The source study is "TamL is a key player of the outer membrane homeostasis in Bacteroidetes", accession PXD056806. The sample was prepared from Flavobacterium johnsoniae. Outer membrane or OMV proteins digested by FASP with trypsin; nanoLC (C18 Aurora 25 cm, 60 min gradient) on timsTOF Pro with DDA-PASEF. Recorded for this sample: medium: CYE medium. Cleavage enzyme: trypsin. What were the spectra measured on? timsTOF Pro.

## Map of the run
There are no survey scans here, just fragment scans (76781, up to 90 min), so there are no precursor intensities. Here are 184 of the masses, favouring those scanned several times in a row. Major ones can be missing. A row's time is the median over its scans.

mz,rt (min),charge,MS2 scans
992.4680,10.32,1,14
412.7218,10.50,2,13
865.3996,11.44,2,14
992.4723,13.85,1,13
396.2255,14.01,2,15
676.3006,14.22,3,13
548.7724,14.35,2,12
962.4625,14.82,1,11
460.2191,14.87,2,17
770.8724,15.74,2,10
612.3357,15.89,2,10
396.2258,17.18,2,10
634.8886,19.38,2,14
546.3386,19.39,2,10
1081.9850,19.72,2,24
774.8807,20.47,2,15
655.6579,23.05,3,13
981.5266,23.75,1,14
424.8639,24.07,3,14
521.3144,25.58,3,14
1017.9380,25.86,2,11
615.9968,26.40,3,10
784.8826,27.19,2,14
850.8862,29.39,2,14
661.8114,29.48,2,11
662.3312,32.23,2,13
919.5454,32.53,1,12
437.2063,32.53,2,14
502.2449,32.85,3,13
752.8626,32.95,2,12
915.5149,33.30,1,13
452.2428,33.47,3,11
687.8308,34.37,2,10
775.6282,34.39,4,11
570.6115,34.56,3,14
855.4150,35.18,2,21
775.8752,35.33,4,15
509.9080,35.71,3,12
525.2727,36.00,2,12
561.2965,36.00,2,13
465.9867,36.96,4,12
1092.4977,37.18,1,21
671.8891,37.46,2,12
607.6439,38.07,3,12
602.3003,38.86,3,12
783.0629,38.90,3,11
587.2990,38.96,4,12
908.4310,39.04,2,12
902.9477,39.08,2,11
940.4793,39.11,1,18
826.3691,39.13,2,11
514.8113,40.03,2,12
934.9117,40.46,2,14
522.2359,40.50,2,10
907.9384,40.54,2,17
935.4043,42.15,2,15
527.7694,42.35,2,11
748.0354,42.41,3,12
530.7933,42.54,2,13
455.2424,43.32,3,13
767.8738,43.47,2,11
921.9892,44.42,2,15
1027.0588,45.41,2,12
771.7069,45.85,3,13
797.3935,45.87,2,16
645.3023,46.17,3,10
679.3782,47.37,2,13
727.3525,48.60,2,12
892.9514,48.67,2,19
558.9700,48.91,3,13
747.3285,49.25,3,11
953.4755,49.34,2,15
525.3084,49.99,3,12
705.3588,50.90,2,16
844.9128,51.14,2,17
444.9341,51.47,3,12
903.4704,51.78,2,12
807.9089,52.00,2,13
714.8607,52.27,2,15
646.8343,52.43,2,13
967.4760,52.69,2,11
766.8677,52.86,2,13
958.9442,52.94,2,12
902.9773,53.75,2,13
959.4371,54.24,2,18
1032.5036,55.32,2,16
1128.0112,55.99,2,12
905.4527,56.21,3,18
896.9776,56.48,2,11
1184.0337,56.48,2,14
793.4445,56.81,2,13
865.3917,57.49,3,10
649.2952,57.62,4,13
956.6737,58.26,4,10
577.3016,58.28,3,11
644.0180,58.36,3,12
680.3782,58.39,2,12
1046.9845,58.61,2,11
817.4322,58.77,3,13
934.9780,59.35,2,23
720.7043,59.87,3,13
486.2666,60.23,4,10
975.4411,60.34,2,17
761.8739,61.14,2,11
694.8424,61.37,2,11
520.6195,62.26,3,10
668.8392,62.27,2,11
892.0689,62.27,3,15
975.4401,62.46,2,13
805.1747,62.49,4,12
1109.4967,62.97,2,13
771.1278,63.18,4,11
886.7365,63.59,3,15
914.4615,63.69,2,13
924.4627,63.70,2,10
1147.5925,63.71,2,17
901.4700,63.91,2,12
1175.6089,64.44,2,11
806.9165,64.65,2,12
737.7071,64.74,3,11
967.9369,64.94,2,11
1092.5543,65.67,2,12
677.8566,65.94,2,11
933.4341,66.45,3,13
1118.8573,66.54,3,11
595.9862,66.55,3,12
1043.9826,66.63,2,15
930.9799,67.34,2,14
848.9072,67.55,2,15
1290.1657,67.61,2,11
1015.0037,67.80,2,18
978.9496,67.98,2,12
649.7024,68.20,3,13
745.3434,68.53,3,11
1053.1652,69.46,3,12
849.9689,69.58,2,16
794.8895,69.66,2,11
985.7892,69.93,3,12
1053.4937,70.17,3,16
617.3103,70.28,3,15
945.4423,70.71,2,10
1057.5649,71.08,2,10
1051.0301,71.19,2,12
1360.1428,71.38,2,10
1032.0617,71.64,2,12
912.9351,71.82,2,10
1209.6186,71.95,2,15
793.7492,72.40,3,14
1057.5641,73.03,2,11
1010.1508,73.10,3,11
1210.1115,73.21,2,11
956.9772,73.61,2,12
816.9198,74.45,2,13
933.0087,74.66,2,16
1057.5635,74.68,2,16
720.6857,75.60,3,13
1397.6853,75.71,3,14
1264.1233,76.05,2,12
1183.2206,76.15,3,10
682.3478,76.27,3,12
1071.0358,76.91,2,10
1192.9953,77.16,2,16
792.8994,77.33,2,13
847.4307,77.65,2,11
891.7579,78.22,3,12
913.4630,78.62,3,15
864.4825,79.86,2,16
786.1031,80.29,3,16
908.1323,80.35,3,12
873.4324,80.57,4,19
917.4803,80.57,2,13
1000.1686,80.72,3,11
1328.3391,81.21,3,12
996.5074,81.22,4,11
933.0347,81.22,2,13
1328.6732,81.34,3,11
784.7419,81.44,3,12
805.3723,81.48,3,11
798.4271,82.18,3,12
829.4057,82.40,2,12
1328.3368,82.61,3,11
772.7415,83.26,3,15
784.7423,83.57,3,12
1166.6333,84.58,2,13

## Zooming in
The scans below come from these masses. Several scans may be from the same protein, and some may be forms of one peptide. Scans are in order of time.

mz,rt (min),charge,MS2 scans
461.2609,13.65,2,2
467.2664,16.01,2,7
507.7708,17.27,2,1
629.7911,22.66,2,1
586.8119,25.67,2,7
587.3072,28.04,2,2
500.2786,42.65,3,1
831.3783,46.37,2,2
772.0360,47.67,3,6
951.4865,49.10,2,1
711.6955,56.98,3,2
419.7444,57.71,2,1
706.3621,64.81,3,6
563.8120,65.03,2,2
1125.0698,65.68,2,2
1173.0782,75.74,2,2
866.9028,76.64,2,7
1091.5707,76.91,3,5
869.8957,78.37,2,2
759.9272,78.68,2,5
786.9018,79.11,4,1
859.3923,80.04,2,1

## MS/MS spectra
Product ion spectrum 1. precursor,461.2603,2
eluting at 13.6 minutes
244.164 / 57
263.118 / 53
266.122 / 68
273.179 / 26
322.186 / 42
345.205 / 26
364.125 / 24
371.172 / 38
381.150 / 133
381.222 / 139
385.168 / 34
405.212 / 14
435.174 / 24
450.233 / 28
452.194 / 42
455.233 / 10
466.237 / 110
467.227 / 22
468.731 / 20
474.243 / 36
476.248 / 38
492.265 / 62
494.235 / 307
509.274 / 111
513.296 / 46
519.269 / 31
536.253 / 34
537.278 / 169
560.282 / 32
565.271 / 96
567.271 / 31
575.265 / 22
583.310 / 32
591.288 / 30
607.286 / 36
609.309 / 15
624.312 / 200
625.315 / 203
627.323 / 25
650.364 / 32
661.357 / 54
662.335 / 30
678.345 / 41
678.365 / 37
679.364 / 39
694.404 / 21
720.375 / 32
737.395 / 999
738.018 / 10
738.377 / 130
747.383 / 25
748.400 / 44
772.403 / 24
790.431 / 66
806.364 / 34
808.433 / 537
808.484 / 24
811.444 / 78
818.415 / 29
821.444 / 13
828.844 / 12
Sequence: LALDQHPK [0.99]
Protein: Tfp pilus assembly protein PilF (SAMN05444388_105338, A0A1M7BB16)
Interpreted peaks: y2 at 244.16; internal-DQH at 381.15; y3 at 381.22; y4-NH3 at 492.27; internal-LDQH at 494.24; y4 at 509.27; y5-NH3 at 607.29; y5 at 624.31; a6 at 650.36; b6 at 678.37; y6-NH3 at 720.38; y6 at 737.40; y7-H2O at 790.43; y7 at 808.43

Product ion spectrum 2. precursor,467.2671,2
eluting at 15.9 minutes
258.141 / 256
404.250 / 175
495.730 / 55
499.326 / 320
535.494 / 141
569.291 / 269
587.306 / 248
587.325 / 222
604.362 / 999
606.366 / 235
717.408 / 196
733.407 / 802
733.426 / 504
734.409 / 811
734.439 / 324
Sequence: ISEGSISLK [0.80]
Protein: Helicase ATP-binding domain-containing protein (Fjoh_2695, A5FGG0), if the peptide is right
Interpreted peaks: b6-H2O at 569.29; b6 at 587.31; y6 at 604.36; y7 at 733.41

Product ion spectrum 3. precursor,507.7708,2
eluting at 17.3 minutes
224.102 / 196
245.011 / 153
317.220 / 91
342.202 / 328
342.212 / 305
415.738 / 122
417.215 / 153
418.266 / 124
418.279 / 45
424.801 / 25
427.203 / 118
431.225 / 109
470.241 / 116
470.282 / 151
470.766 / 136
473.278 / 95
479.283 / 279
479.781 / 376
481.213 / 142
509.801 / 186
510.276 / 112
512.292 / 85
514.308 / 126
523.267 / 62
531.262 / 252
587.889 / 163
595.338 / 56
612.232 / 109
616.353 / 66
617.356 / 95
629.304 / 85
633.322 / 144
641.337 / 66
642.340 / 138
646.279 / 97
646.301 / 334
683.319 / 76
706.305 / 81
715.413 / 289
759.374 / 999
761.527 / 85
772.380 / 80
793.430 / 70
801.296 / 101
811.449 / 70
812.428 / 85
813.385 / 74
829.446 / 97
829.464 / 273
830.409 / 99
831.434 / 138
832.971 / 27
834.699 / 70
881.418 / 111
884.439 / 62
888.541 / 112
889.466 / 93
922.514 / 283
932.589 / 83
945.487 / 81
Sequence: ALAIDNQNR [0.99]
Protein: Tfp pilus assembly protein PilF (SAMN05444388_105338, A0A1M7BB16)
Interpreted peaks: y4 at 531.26; y6 at 759.37; y7-NH3 at 813.39; y7 at 830.41

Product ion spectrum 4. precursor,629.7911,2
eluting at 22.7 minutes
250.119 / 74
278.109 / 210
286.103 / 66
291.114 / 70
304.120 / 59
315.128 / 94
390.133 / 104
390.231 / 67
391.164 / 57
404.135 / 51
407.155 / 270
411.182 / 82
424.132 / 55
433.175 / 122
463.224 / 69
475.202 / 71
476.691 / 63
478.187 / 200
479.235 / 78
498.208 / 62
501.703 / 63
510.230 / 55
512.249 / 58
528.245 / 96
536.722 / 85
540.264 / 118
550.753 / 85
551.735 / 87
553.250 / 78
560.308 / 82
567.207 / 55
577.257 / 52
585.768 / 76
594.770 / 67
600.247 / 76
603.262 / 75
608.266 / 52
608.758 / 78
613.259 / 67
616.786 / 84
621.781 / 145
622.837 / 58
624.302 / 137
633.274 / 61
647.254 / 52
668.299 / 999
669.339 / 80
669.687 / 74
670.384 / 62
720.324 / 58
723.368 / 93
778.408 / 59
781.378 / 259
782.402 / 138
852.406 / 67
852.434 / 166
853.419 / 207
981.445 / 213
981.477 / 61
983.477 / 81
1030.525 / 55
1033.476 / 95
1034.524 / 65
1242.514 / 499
Sequence: YNEAIESYNR [0.99]
Protein: Tfp pilus assembly protein PilF (SAMN05444388_105338, A0A1M7BB16)
Interpreted peaks: a2 at 250.12; b2 at 278.11; internal-NEA at 315.13; b3-NH3 at 390.13; b3 at 407.16; b4 at 478.19; y5 at 668.30; b6 at 720.32; y6 at 781.38; y7 at 852.43; y8 at 981.48

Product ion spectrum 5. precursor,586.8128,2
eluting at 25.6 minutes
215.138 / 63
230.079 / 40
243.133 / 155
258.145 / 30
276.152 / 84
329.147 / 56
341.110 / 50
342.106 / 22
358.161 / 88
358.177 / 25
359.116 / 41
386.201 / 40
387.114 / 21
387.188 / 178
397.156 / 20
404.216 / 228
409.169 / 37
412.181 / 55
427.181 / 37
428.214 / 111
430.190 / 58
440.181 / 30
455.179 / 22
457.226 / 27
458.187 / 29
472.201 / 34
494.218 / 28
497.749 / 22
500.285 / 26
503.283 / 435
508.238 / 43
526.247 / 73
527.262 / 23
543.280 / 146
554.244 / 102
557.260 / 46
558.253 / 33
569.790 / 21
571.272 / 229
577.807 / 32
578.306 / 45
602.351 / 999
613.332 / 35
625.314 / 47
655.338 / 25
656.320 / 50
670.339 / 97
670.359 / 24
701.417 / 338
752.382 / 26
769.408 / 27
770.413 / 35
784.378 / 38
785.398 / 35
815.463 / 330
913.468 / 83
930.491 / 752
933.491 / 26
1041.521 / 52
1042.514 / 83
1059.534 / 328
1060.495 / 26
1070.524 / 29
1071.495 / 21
Sequence: LEDNVVVQEK [0.99]
Protein: Xaa-Pro aminopeptidase (SAMN05444388_109128, A0A1M5S5B0)
Interpreted peaks: a2 at 215.14; internal-DN at 230.08; b2 at 243.13; y2-H2O at 258.15; y2 at 276.15; internal-DNV at 329.15; internal-EDN-H2O at 341.11; b3 at 358.16; internal-EDN at 359.12; y3-H2O at 386.20; y3-NH3 at 387.19; y3 at 404.22; internal-DNVV at 428.21; b4-NH3 at 455.18; internal-EDNV at 458.19; b4 at 472.20; y4 at 503.28; a5 at 543.28; b5-NH3 at 554.24; b5 at 571.27; precursor-H2O²⁺ at 577.81; precursor-NH3²⁺ at 578.31; y5 at 602.35; b6 at 670.34; y6 at 701.42; b7-NH3 at 752.38; b7 at 769.41; y7 at 815.46; y8-NH3 at 913.47; y8 at 930.49; y9-H2O at 1041.52; y9-NH3 at 1042.51; y9 at 1059.53

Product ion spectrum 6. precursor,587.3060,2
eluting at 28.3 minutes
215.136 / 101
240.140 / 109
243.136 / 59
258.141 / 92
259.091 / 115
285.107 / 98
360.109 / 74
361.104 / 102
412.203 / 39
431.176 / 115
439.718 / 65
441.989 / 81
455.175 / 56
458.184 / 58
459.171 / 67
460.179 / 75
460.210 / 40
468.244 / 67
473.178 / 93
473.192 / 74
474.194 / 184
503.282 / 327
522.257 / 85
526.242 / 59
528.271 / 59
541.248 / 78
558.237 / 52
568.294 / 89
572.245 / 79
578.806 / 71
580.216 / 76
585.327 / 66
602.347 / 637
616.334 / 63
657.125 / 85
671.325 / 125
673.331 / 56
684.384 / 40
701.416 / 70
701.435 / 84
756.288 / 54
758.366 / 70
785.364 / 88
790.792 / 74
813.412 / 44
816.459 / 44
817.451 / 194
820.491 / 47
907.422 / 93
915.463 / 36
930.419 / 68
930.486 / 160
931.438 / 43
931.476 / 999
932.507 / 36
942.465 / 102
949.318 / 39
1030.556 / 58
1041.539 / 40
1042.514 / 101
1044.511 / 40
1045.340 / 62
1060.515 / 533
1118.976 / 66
Against scan 5, this peptide measures about 0.99 Da heavier. Recurring here: that scan's b2, y4, y5 and y6. Shifted by that mass: that scan's b4 to 473.19, b5 to 572.25, b6 to 671.33, y7 to 816.46, y8 to 931.48.
Sequence: LEDN(deam)VVVQEK [0.98]
Protein: Xaa-Pro aminopeptidase (SAMN05444388_109128, A0A1M5S5B0)
Interpreted peaks: a2 at 215.14; b2 at 243.14; y2-H2O at 258.14; b4-H2O at 455.18; internal-EDN(deam)V at 459.17; b4 at 473.19; y4 at 503.28; y9-NH3²⁺ at 522.26; b5 at 572.25; y5-NH3 at 585.33; y5 at 602.35; b6 at 671.33; y6-NH3 at 684.38; y6 at 701.42; y7 at 816.46; y8 at 931.48; y9-H2O at 1042.51; y9 at 1060.52

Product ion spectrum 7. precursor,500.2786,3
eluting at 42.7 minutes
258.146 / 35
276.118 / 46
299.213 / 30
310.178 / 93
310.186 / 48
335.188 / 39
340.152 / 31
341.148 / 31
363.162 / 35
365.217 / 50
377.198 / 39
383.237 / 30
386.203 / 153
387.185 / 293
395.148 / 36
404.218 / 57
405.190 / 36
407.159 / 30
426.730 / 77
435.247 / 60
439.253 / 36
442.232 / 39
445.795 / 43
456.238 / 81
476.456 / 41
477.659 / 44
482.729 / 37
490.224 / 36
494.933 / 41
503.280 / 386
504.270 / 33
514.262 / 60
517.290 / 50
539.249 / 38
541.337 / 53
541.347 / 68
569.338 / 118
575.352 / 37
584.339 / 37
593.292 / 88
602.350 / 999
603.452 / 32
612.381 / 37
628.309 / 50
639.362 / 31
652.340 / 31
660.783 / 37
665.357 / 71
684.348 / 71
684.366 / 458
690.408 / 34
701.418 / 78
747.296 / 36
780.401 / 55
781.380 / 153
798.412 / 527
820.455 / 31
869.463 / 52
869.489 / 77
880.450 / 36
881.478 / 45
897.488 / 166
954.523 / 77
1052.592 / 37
Against scan 5, the neutral mass is about 326.20 Da heavier. Shared peaks include scan 5's y3, y4, y5 and y6. Shifted by that mass: that scan's b2 to 569.34 (b5 here), b3 to 684.37 (b6 here), b4 to 798.41 (b7 here), b5 to 897.49 (b8 here).
Sequence: GIRLEDNVVVQEK [0.99]
Protein: Xaa-Pro aminopeptidase (SAMN05444388_109128, A0A1M5S5B0)
Interpreted peaks: y2-H2O at 258.15; a3 at 299.21; b3-NH3 at 310.19; y3-H2O at 386.20; y3-NH3 at 387.19; y3 at 404.22; y4 at 503.28; internal-RLED at 514.26; a5 at 541.35; b5 at 569.34; y5-H2O at 584.34; y5 at 602.35; b6 at 684.37; y6 at 701.42; b7-H2O at 780.40; b7-NH3 at 781.38; b7 at 798.41; b8-NH3 at 880.45; b8 at 897.49

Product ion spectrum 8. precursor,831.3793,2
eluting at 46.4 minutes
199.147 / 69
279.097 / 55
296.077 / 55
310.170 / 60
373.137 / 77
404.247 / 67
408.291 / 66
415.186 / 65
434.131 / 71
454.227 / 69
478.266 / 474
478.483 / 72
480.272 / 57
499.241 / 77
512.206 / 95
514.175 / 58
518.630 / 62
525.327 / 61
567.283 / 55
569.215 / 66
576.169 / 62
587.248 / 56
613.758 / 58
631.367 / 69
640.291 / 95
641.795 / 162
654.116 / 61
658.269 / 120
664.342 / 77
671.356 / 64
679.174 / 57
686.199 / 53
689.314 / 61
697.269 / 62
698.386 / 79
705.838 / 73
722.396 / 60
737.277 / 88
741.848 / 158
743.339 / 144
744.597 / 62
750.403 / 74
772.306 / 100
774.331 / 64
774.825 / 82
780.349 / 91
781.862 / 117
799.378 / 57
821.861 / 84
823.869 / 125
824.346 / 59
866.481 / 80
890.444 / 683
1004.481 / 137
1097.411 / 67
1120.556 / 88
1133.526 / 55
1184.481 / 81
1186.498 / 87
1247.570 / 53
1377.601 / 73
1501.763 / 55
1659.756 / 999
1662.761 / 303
Sequence: ADVQ(deam)NENPEWPAYK [0.80]
Protein: Xaa-Pro aminopeptidase (SAMN05444388_109128, A0A1M5S5B0), if the peptide is right
Interpreted peaks: internal-Q(deam)NE at 373.14; b4 at 415.19; y4 at 478.27; b5-NH3 at 512.21; b6 at 658.27; y5 at 664.34; b7 at 772.31; y7 at 890.44; y8 at 1004.48; y9 at 1133.53; b10 at 1184.48; y10 at 1247.57

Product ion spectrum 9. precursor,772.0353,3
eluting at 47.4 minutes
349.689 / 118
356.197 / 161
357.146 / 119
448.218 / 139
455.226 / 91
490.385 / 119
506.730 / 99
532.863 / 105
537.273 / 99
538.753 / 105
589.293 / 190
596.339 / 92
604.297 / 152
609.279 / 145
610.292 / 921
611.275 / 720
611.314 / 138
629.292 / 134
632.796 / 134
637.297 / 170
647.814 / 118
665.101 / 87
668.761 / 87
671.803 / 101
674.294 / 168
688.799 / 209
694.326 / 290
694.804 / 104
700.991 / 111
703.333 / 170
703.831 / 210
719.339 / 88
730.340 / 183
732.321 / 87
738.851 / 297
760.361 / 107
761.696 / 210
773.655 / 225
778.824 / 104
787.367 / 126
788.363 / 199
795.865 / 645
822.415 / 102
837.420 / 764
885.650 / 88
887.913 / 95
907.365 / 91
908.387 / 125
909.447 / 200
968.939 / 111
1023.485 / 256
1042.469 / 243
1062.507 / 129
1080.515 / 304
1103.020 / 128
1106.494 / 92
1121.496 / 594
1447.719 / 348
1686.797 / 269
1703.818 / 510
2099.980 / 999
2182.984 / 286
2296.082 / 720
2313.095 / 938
Sequence: no peptide assigned

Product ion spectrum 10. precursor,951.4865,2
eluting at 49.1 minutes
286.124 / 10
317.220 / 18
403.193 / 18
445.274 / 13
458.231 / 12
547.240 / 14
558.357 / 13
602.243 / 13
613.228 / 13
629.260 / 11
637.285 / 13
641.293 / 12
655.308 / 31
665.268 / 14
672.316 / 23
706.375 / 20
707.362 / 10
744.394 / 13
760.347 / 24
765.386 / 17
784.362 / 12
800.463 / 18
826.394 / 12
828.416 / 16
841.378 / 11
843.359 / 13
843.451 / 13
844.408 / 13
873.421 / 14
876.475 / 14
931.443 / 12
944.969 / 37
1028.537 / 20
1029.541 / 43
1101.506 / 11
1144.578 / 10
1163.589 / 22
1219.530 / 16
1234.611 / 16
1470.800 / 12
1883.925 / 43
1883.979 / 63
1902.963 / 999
Sequence: TDSQTNLINN(deam)NAGIQAVK [0.50]; alternatively TDSQTNLIN(deam)NNAGIQAVK [0.35]; alternatively TDSQTNLINNN(deam)AGIQAVK [0.05]
These differ only in where the modification sits.
Protein: FAD:protein FMN transferase (SAMN05444388_1258, A0A1M5W805)
Interpreted peaks (best match): y3 at 317.22; y4 at 445.27; y5 at 558.36; b6-H2O at 629.26; b7 at 760.35; y8 at 800.46; y16²⁺ at 843.45; b8 at 873.42; y10 at 1029.54; y14 at 1470.80

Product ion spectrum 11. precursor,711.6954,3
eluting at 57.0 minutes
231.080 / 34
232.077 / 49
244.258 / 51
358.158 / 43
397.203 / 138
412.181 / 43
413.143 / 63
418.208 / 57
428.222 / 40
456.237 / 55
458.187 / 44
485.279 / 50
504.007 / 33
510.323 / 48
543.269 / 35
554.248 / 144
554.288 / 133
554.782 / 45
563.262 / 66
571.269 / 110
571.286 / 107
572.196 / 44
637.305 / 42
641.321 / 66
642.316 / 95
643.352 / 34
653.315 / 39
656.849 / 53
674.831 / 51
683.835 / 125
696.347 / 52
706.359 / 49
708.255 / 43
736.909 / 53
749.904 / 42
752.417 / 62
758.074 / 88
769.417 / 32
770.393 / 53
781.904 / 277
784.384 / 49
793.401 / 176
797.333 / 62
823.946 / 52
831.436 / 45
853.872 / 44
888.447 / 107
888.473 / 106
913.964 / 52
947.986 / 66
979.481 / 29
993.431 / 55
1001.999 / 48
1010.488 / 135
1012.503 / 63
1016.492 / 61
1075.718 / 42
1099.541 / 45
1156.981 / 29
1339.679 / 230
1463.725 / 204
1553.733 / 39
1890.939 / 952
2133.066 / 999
Relative to scan 5, the neutral mass is about 960.45 Da heavier. Shared peaks include that scan's b3, b5 and b7. Shifted by that mass: scan 5's y4 to 1463.73 (y12 here), y8 to 1890.94 (y16 here).
Sequence: LEDNVVVQEKGEPFNLM(ox)R [0.99]
Protein: Xaa-Pro aminopeptidase (SAMN05444388_109128, A0A1M5S5B0)
Interpreted peaks: b3 at 358.16; y6²⁺ at 397.20; y3-NH3 at 418.21; internal-EDNV at 458.19; y4-CH4SO at 485.28; b5-NH3 at 554.25; y9²⁺ at 554.29; b5 at 571.27; b6-NH3 at 653.32; y5 at 696.35; y13-CH4SO²⁺ at 749.90; b7 at 769.42; y13²⁺ at 781.90; b14-NH3²⁺ at 784.38; y6 at 793.40; y14²⁺ at 831.44; y15²⁺ at 888.45; y8 at 979.48; y17-NH3²⁺ at 1002.00; y17²⁺ at 1010.49; y12 at 1463.73; y16 at 1890.94; precursor at 2133.07

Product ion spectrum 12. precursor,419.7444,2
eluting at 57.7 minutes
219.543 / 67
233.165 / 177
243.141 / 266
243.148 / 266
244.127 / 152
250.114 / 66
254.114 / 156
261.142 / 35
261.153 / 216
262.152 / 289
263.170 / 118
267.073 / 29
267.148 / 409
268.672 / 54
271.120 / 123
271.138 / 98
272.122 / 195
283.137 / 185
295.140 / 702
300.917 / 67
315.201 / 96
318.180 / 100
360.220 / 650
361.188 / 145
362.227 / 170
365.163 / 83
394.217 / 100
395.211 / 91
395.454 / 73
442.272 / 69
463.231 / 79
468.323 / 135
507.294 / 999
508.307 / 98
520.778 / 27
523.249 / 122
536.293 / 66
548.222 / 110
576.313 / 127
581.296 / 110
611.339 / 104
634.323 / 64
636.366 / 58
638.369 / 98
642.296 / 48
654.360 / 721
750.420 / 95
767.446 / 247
Sequence: ALFFVNK [0.99]
Protein: Tfp pilus assembly protein PilF (SAMN05444388_105338, A0A1M7BB16)
Interpreted peaks: y2-NH3 at 244.13; y2 at 261.15; y3 at 360.22; internal-FVN at 361.19; y4 at 507.29; y5 at 654.36; y6-NH3 at 750.42; y6 at 767.45

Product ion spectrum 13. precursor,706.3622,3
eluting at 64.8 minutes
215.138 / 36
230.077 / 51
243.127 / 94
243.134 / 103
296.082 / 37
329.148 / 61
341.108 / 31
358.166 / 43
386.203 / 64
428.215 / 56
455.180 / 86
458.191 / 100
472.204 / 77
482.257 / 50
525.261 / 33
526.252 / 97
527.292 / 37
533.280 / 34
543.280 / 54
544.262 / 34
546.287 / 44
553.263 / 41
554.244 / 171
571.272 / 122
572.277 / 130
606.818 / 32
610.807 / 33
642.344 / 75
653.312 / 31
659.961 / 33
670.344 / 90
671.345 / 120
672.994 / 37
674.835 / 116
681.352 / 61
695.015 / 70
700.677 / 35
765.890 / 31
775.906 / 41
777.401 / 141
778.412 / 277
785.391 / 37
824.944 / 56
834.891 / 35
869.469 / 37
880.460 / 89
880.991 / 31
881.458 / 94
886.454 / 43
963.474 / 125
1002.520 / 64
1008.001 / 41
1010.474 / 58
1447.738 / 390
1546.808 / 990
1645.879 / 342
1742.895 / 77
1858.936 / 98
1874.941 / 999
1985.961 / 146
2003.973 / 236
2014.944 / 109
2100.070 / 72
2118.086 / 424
Relative to scan 11, the neutral mass is about 16.00 Da lighter. The peaks in common include scan 11's b3 and b5. Shifted by that mass, divided by the ion's charge: that scan's y6 to 777.40, y8 to 963.47, y9²⁺ to 546.29, y12 to 1447.74, y15²⁺ to 880.46.
Sequence: LEDNVVVQEKGEPFNLMR [0.99]
Protein: Xaa-Pro aminopeptidase (SAMN05444388_109128, A0A1M5S5B0)
Interpreted peaks: a2 at 215.14; internal-DN at 230.08; b2 at 243.13; internal-DNV at 329.15; b3 at 358.17; internal-QEK at 386.20; internal-DNVV at 428.22; b4-NH3 at 455.18; internal-EDNV at 458.19; b4 at 472.20; y4 at 533.28; a5 at 543.28; y9²⁺ at 546.29; b5-H2O at 553.26; b5-NH3 at 554.24; b5 at 571.27; y10²⁺ at 610.81; a6 at 642.34; b6-NH3 at 653.31; b6 at 670.34; y11²⁺ at 674.84; precursor-NH3³⁺ at 700.68; y6 at 777.40; y15²⁺ at 880.46; y8 at 963.47; y12 at 1447.74; y13 at 1546.81; y14 at 1645.88; y15-NH3 at 1742.90; y16 at 1874.94; y17-H2O at 1985.96; y17 at 2003.97

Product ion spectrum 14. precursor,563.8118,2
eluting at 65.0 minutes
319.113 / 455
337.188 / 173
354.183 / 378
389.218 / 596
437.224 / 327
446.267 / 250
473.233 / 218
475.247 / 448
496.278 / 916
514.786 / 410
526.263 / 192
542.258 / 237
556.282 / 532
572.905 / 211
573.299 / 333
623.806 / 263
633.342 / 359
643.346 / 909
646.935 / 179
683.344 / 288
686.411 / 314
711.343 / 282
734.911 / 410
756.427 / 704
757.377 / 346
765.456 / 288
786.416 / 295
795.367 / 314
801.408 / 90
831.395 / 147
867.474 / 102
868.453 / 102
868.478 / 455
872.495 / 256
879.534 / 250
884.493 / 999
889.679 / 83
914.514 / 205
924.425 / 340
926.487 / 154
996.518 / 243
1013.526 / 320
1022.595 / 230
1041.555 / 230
Sequence: IEQLFTTFK [0.99]
Protein: FAD:protein FMN transferase (SAMN05444388_1258, A0A1M5W805)
Interpreted peaks: internal-QLF at 389.22; y4 at 496.28; y5 at 643.35; y6 at 756.43; y7-NH3 at 867.47; y7 at 884.49; y8-NH3 at 996.52; y8 at 1013.53

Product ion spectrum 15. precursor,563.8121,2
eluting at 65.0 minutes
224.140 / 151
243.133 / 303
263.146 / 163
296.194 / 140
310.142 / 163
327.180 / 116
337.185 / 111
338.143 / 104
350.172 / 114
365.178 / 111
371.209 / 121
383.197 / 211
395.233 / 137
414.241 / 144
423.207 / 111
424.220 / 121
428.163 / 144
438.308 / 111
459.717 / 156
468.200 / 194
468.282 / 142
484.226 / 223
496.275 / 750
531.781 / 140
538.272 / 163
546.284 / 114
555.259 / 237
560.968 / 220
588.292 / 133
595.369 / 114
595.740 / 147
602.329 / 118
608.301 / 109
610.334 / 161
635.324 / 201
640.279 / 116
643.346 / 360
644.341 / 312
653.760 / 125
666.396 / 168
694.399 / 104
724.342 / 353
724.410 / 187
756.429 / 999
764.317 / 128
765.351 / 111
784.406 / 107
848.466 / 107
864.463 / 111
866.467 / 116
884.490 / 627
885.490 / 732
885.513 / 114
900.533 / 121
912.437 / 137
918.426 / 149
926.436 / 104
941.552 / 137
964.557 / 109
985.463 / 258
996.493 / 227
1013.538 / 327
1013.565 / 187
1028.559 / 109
The same precursor as scan 14 and at about the same time. Shared peaks include scan 14's y4, y5, y6, y7 and y8.
Sequence: IEQLFTTFK [0.99]
Protein: FAD:protein FMN transferase (SAMN05444388_1258, A0A1M5W805)
Interpreted peaks: b2 at 243.13; internal-FTT at 350.17; y3 at 395.23; y4 at 496.28; y5 at 643.35; y6 at 756.43; y7-H2O at 866.47; y7 at 884.49; y8-NH3 at 996.49; y8 at 1013.54

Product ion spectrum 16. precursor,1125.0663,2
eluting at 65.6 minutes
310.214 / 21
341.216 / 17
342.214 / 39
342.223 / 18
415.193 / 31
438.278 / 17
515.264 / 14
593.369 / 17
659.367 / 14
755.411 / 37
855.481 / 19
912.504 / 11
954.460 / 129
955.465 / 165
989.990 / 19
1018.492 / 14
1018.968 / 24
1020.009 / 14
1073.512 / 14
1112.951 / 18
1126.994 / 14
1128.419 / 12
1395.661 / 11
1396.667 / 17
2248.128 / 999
Sequence: no peptide assigned

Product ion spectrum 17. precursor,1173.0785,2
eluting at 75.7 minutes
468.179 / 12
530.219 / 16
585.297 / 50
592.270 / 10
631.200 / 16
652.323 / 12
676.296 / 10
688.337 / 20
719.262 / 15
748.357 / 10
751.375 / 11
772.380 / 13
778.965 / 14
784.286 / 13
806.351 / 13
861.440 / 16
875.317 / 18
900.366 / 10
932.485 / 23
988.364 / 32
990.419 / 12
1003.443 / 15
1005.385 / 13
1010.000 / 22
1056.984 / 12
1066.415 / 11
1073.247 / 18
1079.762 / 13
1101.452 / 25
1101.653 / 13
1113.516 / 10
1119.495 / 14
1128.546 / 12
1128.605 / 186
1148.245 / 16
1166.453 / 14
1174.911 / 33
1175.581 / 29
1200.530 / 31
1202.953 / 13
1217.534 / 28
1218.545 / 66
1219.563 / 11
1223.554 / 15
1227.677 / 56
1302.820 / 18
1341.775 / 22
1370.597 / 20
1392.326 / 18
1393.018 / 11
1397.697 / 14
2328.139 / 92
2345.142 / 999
Sequence: QAEGGSSDC(cam)LLVPVAIYPDPTR [0.90]
Protein: Glutamine synthetase (SAMN05444388_10591, A0A1M7BU56)
Interpreted peaks: b6 at 530.22; y5 at 585.30; y6 at 748.36; y7 at 861.44; y8 at 932.49; b10-NH3 at 988.36; b10 at 1005.39; b11-NH3 at 1101.45; y10 at 1128.61; b12-NH3 at 1200.53; b12 at 1217.53; y11 at 1227.68; precursor at 2345.14

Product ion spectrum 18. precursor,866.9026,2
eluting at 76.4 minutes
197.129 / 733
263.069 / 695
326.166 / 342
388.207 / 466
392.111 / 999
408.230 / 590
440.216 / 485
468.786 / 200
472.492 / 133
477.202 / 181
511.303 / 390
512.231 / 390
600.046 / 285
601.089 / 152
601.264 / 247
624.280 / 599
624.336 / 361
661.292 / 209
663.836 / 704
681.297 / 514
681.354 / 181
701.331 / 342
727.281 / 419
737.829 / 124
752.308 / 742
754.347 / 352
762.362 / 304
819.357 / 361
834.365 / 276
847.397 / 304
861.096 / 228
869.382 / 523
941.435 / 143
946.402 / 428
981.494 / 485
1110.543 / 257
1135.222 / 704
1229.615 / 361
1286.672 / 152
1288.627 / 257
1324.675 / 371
Sequence: NIPVEADEIETLM(ox)NE [0.90]
Protein: Xaa-Pro aminopeptidase (SAMN05444388_109128, A0A1M5S5B0)
Interpreted peaks: y3-NH3 at 392.11; b6 at 624.34; y6 at 752.31; y7-H2O at 847.40; b9 at 981.49; b10 at 1110.54; b12 at 1324.68

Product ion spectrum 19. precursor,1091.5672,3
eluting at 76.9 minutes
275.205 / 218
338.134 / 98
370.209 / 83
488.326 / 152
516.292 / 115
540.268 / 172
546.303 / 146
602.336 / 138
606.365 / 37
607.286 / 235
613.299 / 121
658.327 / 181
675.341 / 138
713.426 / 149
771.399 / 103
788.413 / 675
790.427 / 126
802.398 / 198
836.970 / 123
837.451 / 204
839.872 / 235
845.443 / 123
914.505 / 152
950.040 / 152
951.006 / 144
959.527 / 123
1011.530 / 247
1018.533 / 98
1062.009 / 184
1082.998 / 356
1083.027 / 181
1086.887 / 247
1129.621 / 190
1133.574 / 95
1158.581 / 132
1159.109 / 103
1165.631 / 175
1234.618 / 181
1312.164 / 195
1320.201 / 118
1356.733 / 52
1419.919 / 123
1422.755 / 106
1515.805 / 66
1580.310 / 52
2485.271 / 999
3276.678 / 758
Sequence: IMTSELLGLGLLDKADVQNENPEWPAYKK [0.90]
Protein: Xaa-Pro aminopeptidase (SAMN05444388_109128, A0A1M5S5B0)
Interpreted peaks: y2 at 275.21; y5 at 606.37; b6 at 675.34; b7 at 788.41; b8 at 845.44; y8 at 1018.53; y22-NH3²⁺ at 1234.62; b13 at 1356.73; y28²⁺ at 1580.31; y22 at 2485.27

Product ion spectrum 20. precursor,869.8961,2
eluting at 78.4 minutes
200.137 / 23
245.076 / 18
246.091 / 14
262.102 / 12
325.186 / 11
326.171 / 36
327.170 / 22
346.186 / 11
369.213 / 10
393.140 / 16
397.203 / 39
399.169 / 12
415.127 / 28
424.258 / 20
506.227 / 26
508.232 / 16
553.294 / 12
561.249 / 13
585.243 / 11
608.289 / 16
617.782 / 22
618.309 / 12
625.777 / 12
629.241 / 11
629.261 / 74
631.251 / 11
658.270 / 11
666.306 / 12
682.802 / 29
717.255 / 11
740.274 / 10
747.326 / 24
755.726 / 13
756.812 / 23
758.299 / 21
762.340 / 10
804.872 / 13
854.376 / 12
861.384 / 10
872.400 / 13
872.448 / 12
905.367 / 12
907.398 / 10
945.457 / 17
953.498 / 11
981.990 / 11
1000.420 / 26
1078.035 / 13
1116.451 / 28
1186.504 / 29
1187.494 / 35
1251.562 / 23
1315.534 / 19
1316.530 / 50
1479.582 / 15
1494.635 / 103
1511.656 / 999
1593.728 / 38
Sequence: none found

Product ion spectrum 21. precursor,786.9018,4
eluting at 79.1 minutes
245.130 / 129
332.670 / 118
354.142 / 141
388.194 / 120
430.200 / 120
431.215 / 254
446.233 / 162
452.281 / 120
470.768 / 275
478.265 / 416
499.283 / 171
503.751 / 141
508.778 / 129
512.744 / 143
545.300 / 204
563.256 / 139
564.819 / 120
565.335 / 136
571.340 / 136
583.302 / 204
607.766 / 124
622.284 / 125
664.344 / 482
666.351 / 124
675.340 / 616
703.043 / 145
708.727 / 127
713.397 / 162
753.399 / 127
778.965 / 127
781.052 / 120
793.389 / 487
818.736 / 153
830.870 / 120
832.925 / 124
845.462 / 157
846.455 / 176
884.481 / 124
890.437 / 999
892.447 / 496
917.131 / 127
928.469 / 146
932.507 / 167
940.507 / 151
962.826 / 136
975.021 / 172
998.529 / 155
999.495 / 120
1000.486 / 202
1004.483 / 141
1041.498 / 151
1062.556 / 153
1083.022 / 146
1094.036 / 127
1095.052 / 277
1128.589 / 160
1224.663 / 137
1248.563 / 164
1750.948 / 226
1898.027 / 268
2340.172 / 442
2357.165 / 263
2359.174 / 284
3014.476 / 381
Compared with scan 19, the neutral mass is about 128.10 Da lighter. The peaks in common include scan 19's b6. Shifted by that mass: that scan's y5 to 478.27 (y4 here), y8 to 890.44 (y7 here), y22 to 2357.17 (y21 here).
Sequence: IMTSELLGLGLLDKADVQNENPEWPAYK [0.90]
Protein: Xaa-Pro aminopeptidase (SAMN05444388_109128, A0A1M5S5B0)
Interpreted peaks: b2 at 245.13; y5²⁺ at 332.67; y6-H2O²⁺ at 388.19; internal-TSEL at 431.22; y4 at 478.27; y5 at 664.34; b6 at 675.34; y6 at 793.39; y14²⁺ at 830.87; y7 at 890.44; b9-H2O at 940.51; y8 at 1004.48; b20-NH3²⁺ at 1062.56; y19²⁺ at 1094.04; b18 at 1898.03; y21-NH3 at 2340.17; y21 at 2357.17; y27-NH3 at 3014.48

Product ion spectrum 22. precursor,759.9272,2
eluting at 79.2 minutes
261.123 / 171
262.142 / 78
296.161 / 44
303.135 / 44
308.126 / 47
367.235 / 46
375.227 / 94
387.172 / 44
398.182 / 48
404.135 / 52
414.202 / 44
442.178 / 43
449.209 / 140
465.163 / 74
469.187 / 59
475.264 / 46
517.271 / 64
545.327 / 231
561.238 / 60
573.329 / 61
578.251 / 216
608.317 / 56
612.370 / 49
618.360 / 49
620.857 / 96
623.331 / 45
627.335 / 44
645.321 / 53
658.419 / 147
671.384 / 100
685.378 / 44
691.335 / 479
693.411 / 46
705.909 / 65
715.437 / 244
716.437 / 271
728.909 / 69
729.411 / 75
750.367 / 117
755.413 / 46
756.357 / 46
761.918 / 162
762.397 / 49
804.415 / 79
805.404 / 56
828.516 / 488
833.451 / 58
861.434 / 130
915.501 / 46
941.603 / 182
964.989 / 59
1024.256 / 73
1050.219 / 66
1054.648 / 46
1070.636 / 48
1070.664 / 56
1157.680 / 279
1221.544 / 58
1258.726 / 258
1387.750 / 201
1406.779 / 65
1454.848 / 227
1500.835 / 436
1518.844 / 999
Sequence: IM(ox)TSELLGLGLLDK [0.99]
Protein: Xaa-Pro aminopeptidase (SAMN05444388_109128, A0A1M5S5B0)
Interpreted peaks: b2 at 261.12; y2 at 262.14; y3 at 375.23; b4 at 449.21; internal-M(ox)TSE at 465.16; y5 at 545.33; b5 at 578.25; y12-H2O²⁺ at 620.86; b6-CH4SO at 627.34; y6 at 658.42; b6 at 691.34; y7 at 715.44; b7 at 804.42; y8 at 828.52; a8 at 833.45; b8 at 861.43; y9 at 941.60; y10 at 1070.64; y11 at 1157.68; y12 at 1258.73; y13-H2O at 1387.75; precursor at 1518.84

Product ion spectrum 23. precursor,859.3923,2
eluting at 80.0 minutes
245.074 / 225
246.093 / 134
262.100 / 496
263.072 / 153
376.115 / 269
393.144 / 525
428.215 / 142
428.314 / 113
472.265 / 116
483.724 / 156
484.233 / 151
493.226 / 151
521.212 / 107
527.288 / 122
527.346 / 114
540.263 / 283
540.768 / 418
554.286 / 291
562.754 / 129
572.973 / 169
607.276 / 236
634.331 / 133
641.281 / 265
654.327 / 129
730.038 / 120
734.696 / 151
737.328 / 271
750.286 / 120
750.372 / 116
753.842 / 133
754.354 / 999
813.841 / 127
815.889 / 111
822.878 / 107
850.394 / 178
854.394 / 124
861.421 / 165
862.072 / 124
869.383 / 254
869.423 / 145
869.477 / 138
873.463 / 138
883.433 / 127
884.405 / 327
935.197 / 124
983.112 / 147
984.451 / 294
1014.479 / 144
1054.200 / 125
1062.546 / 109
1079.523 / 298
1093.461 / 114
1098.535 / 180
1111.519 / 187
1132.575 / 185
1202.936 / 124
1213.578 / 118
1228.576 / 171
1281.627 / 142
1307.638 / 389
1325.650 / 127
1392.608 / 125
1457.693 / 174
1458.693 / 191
Sequence: N(deam)IPVEADEIETLMNE [0.95]
Protein: Xaa-Pro aminopeptidase (SAMN05444388_109128, A0A1M5S5B0)
Interpreted peaks: y2-NH3 at 245.07; y2 at 262.10; y3-NH3 at 376.12; y3 at 393.14; b5 at 554.29; y5 at 607.28; internal-PVEADE at 641.28; precursor-H2O²⁺ at 850.39; b8 at 869.38; y9 at 1093.46; b10 at 1111.52; b12-H2O at 1307.64; b12 at 1325.65; y12 at 1392.61

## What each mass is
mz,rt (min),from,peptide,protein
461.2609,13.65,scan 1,LALDQHPK,Tfp pilus assembly protein PilF (A0A1M7BB16)
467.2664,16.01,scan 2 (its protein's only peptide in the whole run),ISEGSISLK (uncertain),"Helicase ATP-binding domain-containing protein (A5FGG0), if the peptide is right (rests on one peptide)"
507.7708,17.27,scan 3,ALAIDNQNR,Tfp pilus assembly protein PilF (A0A1M7BB16)
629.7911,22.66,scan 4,YNEAIESYNR,Tfp pilus assembly protein PilF (A0A1M7BB16)
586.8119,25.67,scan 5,LEDNVVVQEK,Xaa-Pro aminopeptidase (A0A1M5S5B0)
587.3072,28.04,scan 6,LEDN(deam)VVVQEK,Xaa-Pro aminopeptidase (A0A1M5S5B0)
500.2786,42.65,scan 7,GIRLEDNVVVQEK,Xaa-Pro aminopeptidase (A0A1M5S5B0)
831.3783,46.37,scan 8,ADVQ(deam)NENPEWPAYK (uncertain),"Xaa-Pro aminopeptidase (A0A1M5S5B0), if the peptide is right"
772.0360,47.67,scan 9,not assigned,-
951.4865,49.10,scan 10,TDSQTNLINN(deam)NAGIQAVK (site uncertain),FAD:protein FMN transferase (A0A1M5W805)
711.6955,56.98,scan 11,LEDNVVVQEKGEPFNLM(ox)R,Xaa-Pro aminopeptidase (A0A1M5S5B0)
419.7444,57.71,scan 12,ALFFVNK,Tfp pilus assembly protein PilF (A0A1M7BB16)
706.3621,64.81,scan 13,LEDNVVVQEKGEPFNLMR,Xaa-Pro aminopeptidase (A0A1M5S5B0)
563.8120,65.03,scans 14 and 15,IEQLFTTFK,FAD:protein FMN transferase (A0A1M5W805)
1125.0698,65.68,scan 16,not assigned,-
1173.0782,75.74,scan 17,QAEGGSSDC(cam)LLVPVAIYPDPTR,Glutamine synthetase (A0A1M7BU56)
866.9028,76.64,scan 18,NIPVEADEIETLM(ox)NE,Xaa-Pro aminopeptidase (A0A1M5S5B0)
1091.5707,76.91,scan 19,IMTSELLGLGLLDKADVQNENPEWPAYKK,Xaa-Pro aminopeptidase (A0A1M5S5B0)
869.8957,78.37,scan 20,not assigned,-
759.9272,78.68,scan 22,IM(ox)TSELLGLGLLDK,Xaa-Pro aminopeptidase (A0A1M5S5B0)
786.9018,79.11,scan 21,IMTSELLGLGLLDKADVQNENPEWPAYK,Xaa-Pro aminopeptidase (A0A1M5S5B0)
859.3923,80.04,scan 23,N(deam)IPVEADEIETLMNE,Xaa-Pro aminopeptidase (A0A1M5S5B0)

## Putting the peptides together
- Scans 1, 3, 4 and 12: 4 peptides of Tfp pilus assembly protein PilF (SAMN05444388_105338, A0A1M7BB16). These scans cover residues 56-63, 251-260 and 322-337 of its 464 residues.
- Scans 5, 6, 7, 11, 13, 18, 19, 21, 22 and 23: 7 peptides of Xaa-Pro aminopeptidase (SAMN05444388_109128, A0A1M5S5B0). These scans cover residues 323-351 and 395-430 of its 430 residues. Scan 8 may belong here too.
- Scans 10, 14 and 15: 2 peptides of FAD:protein FMN transferase (SAMN05444388_1258, A0A1M5W805). These scans cover residues 43-69 of its 309 residues.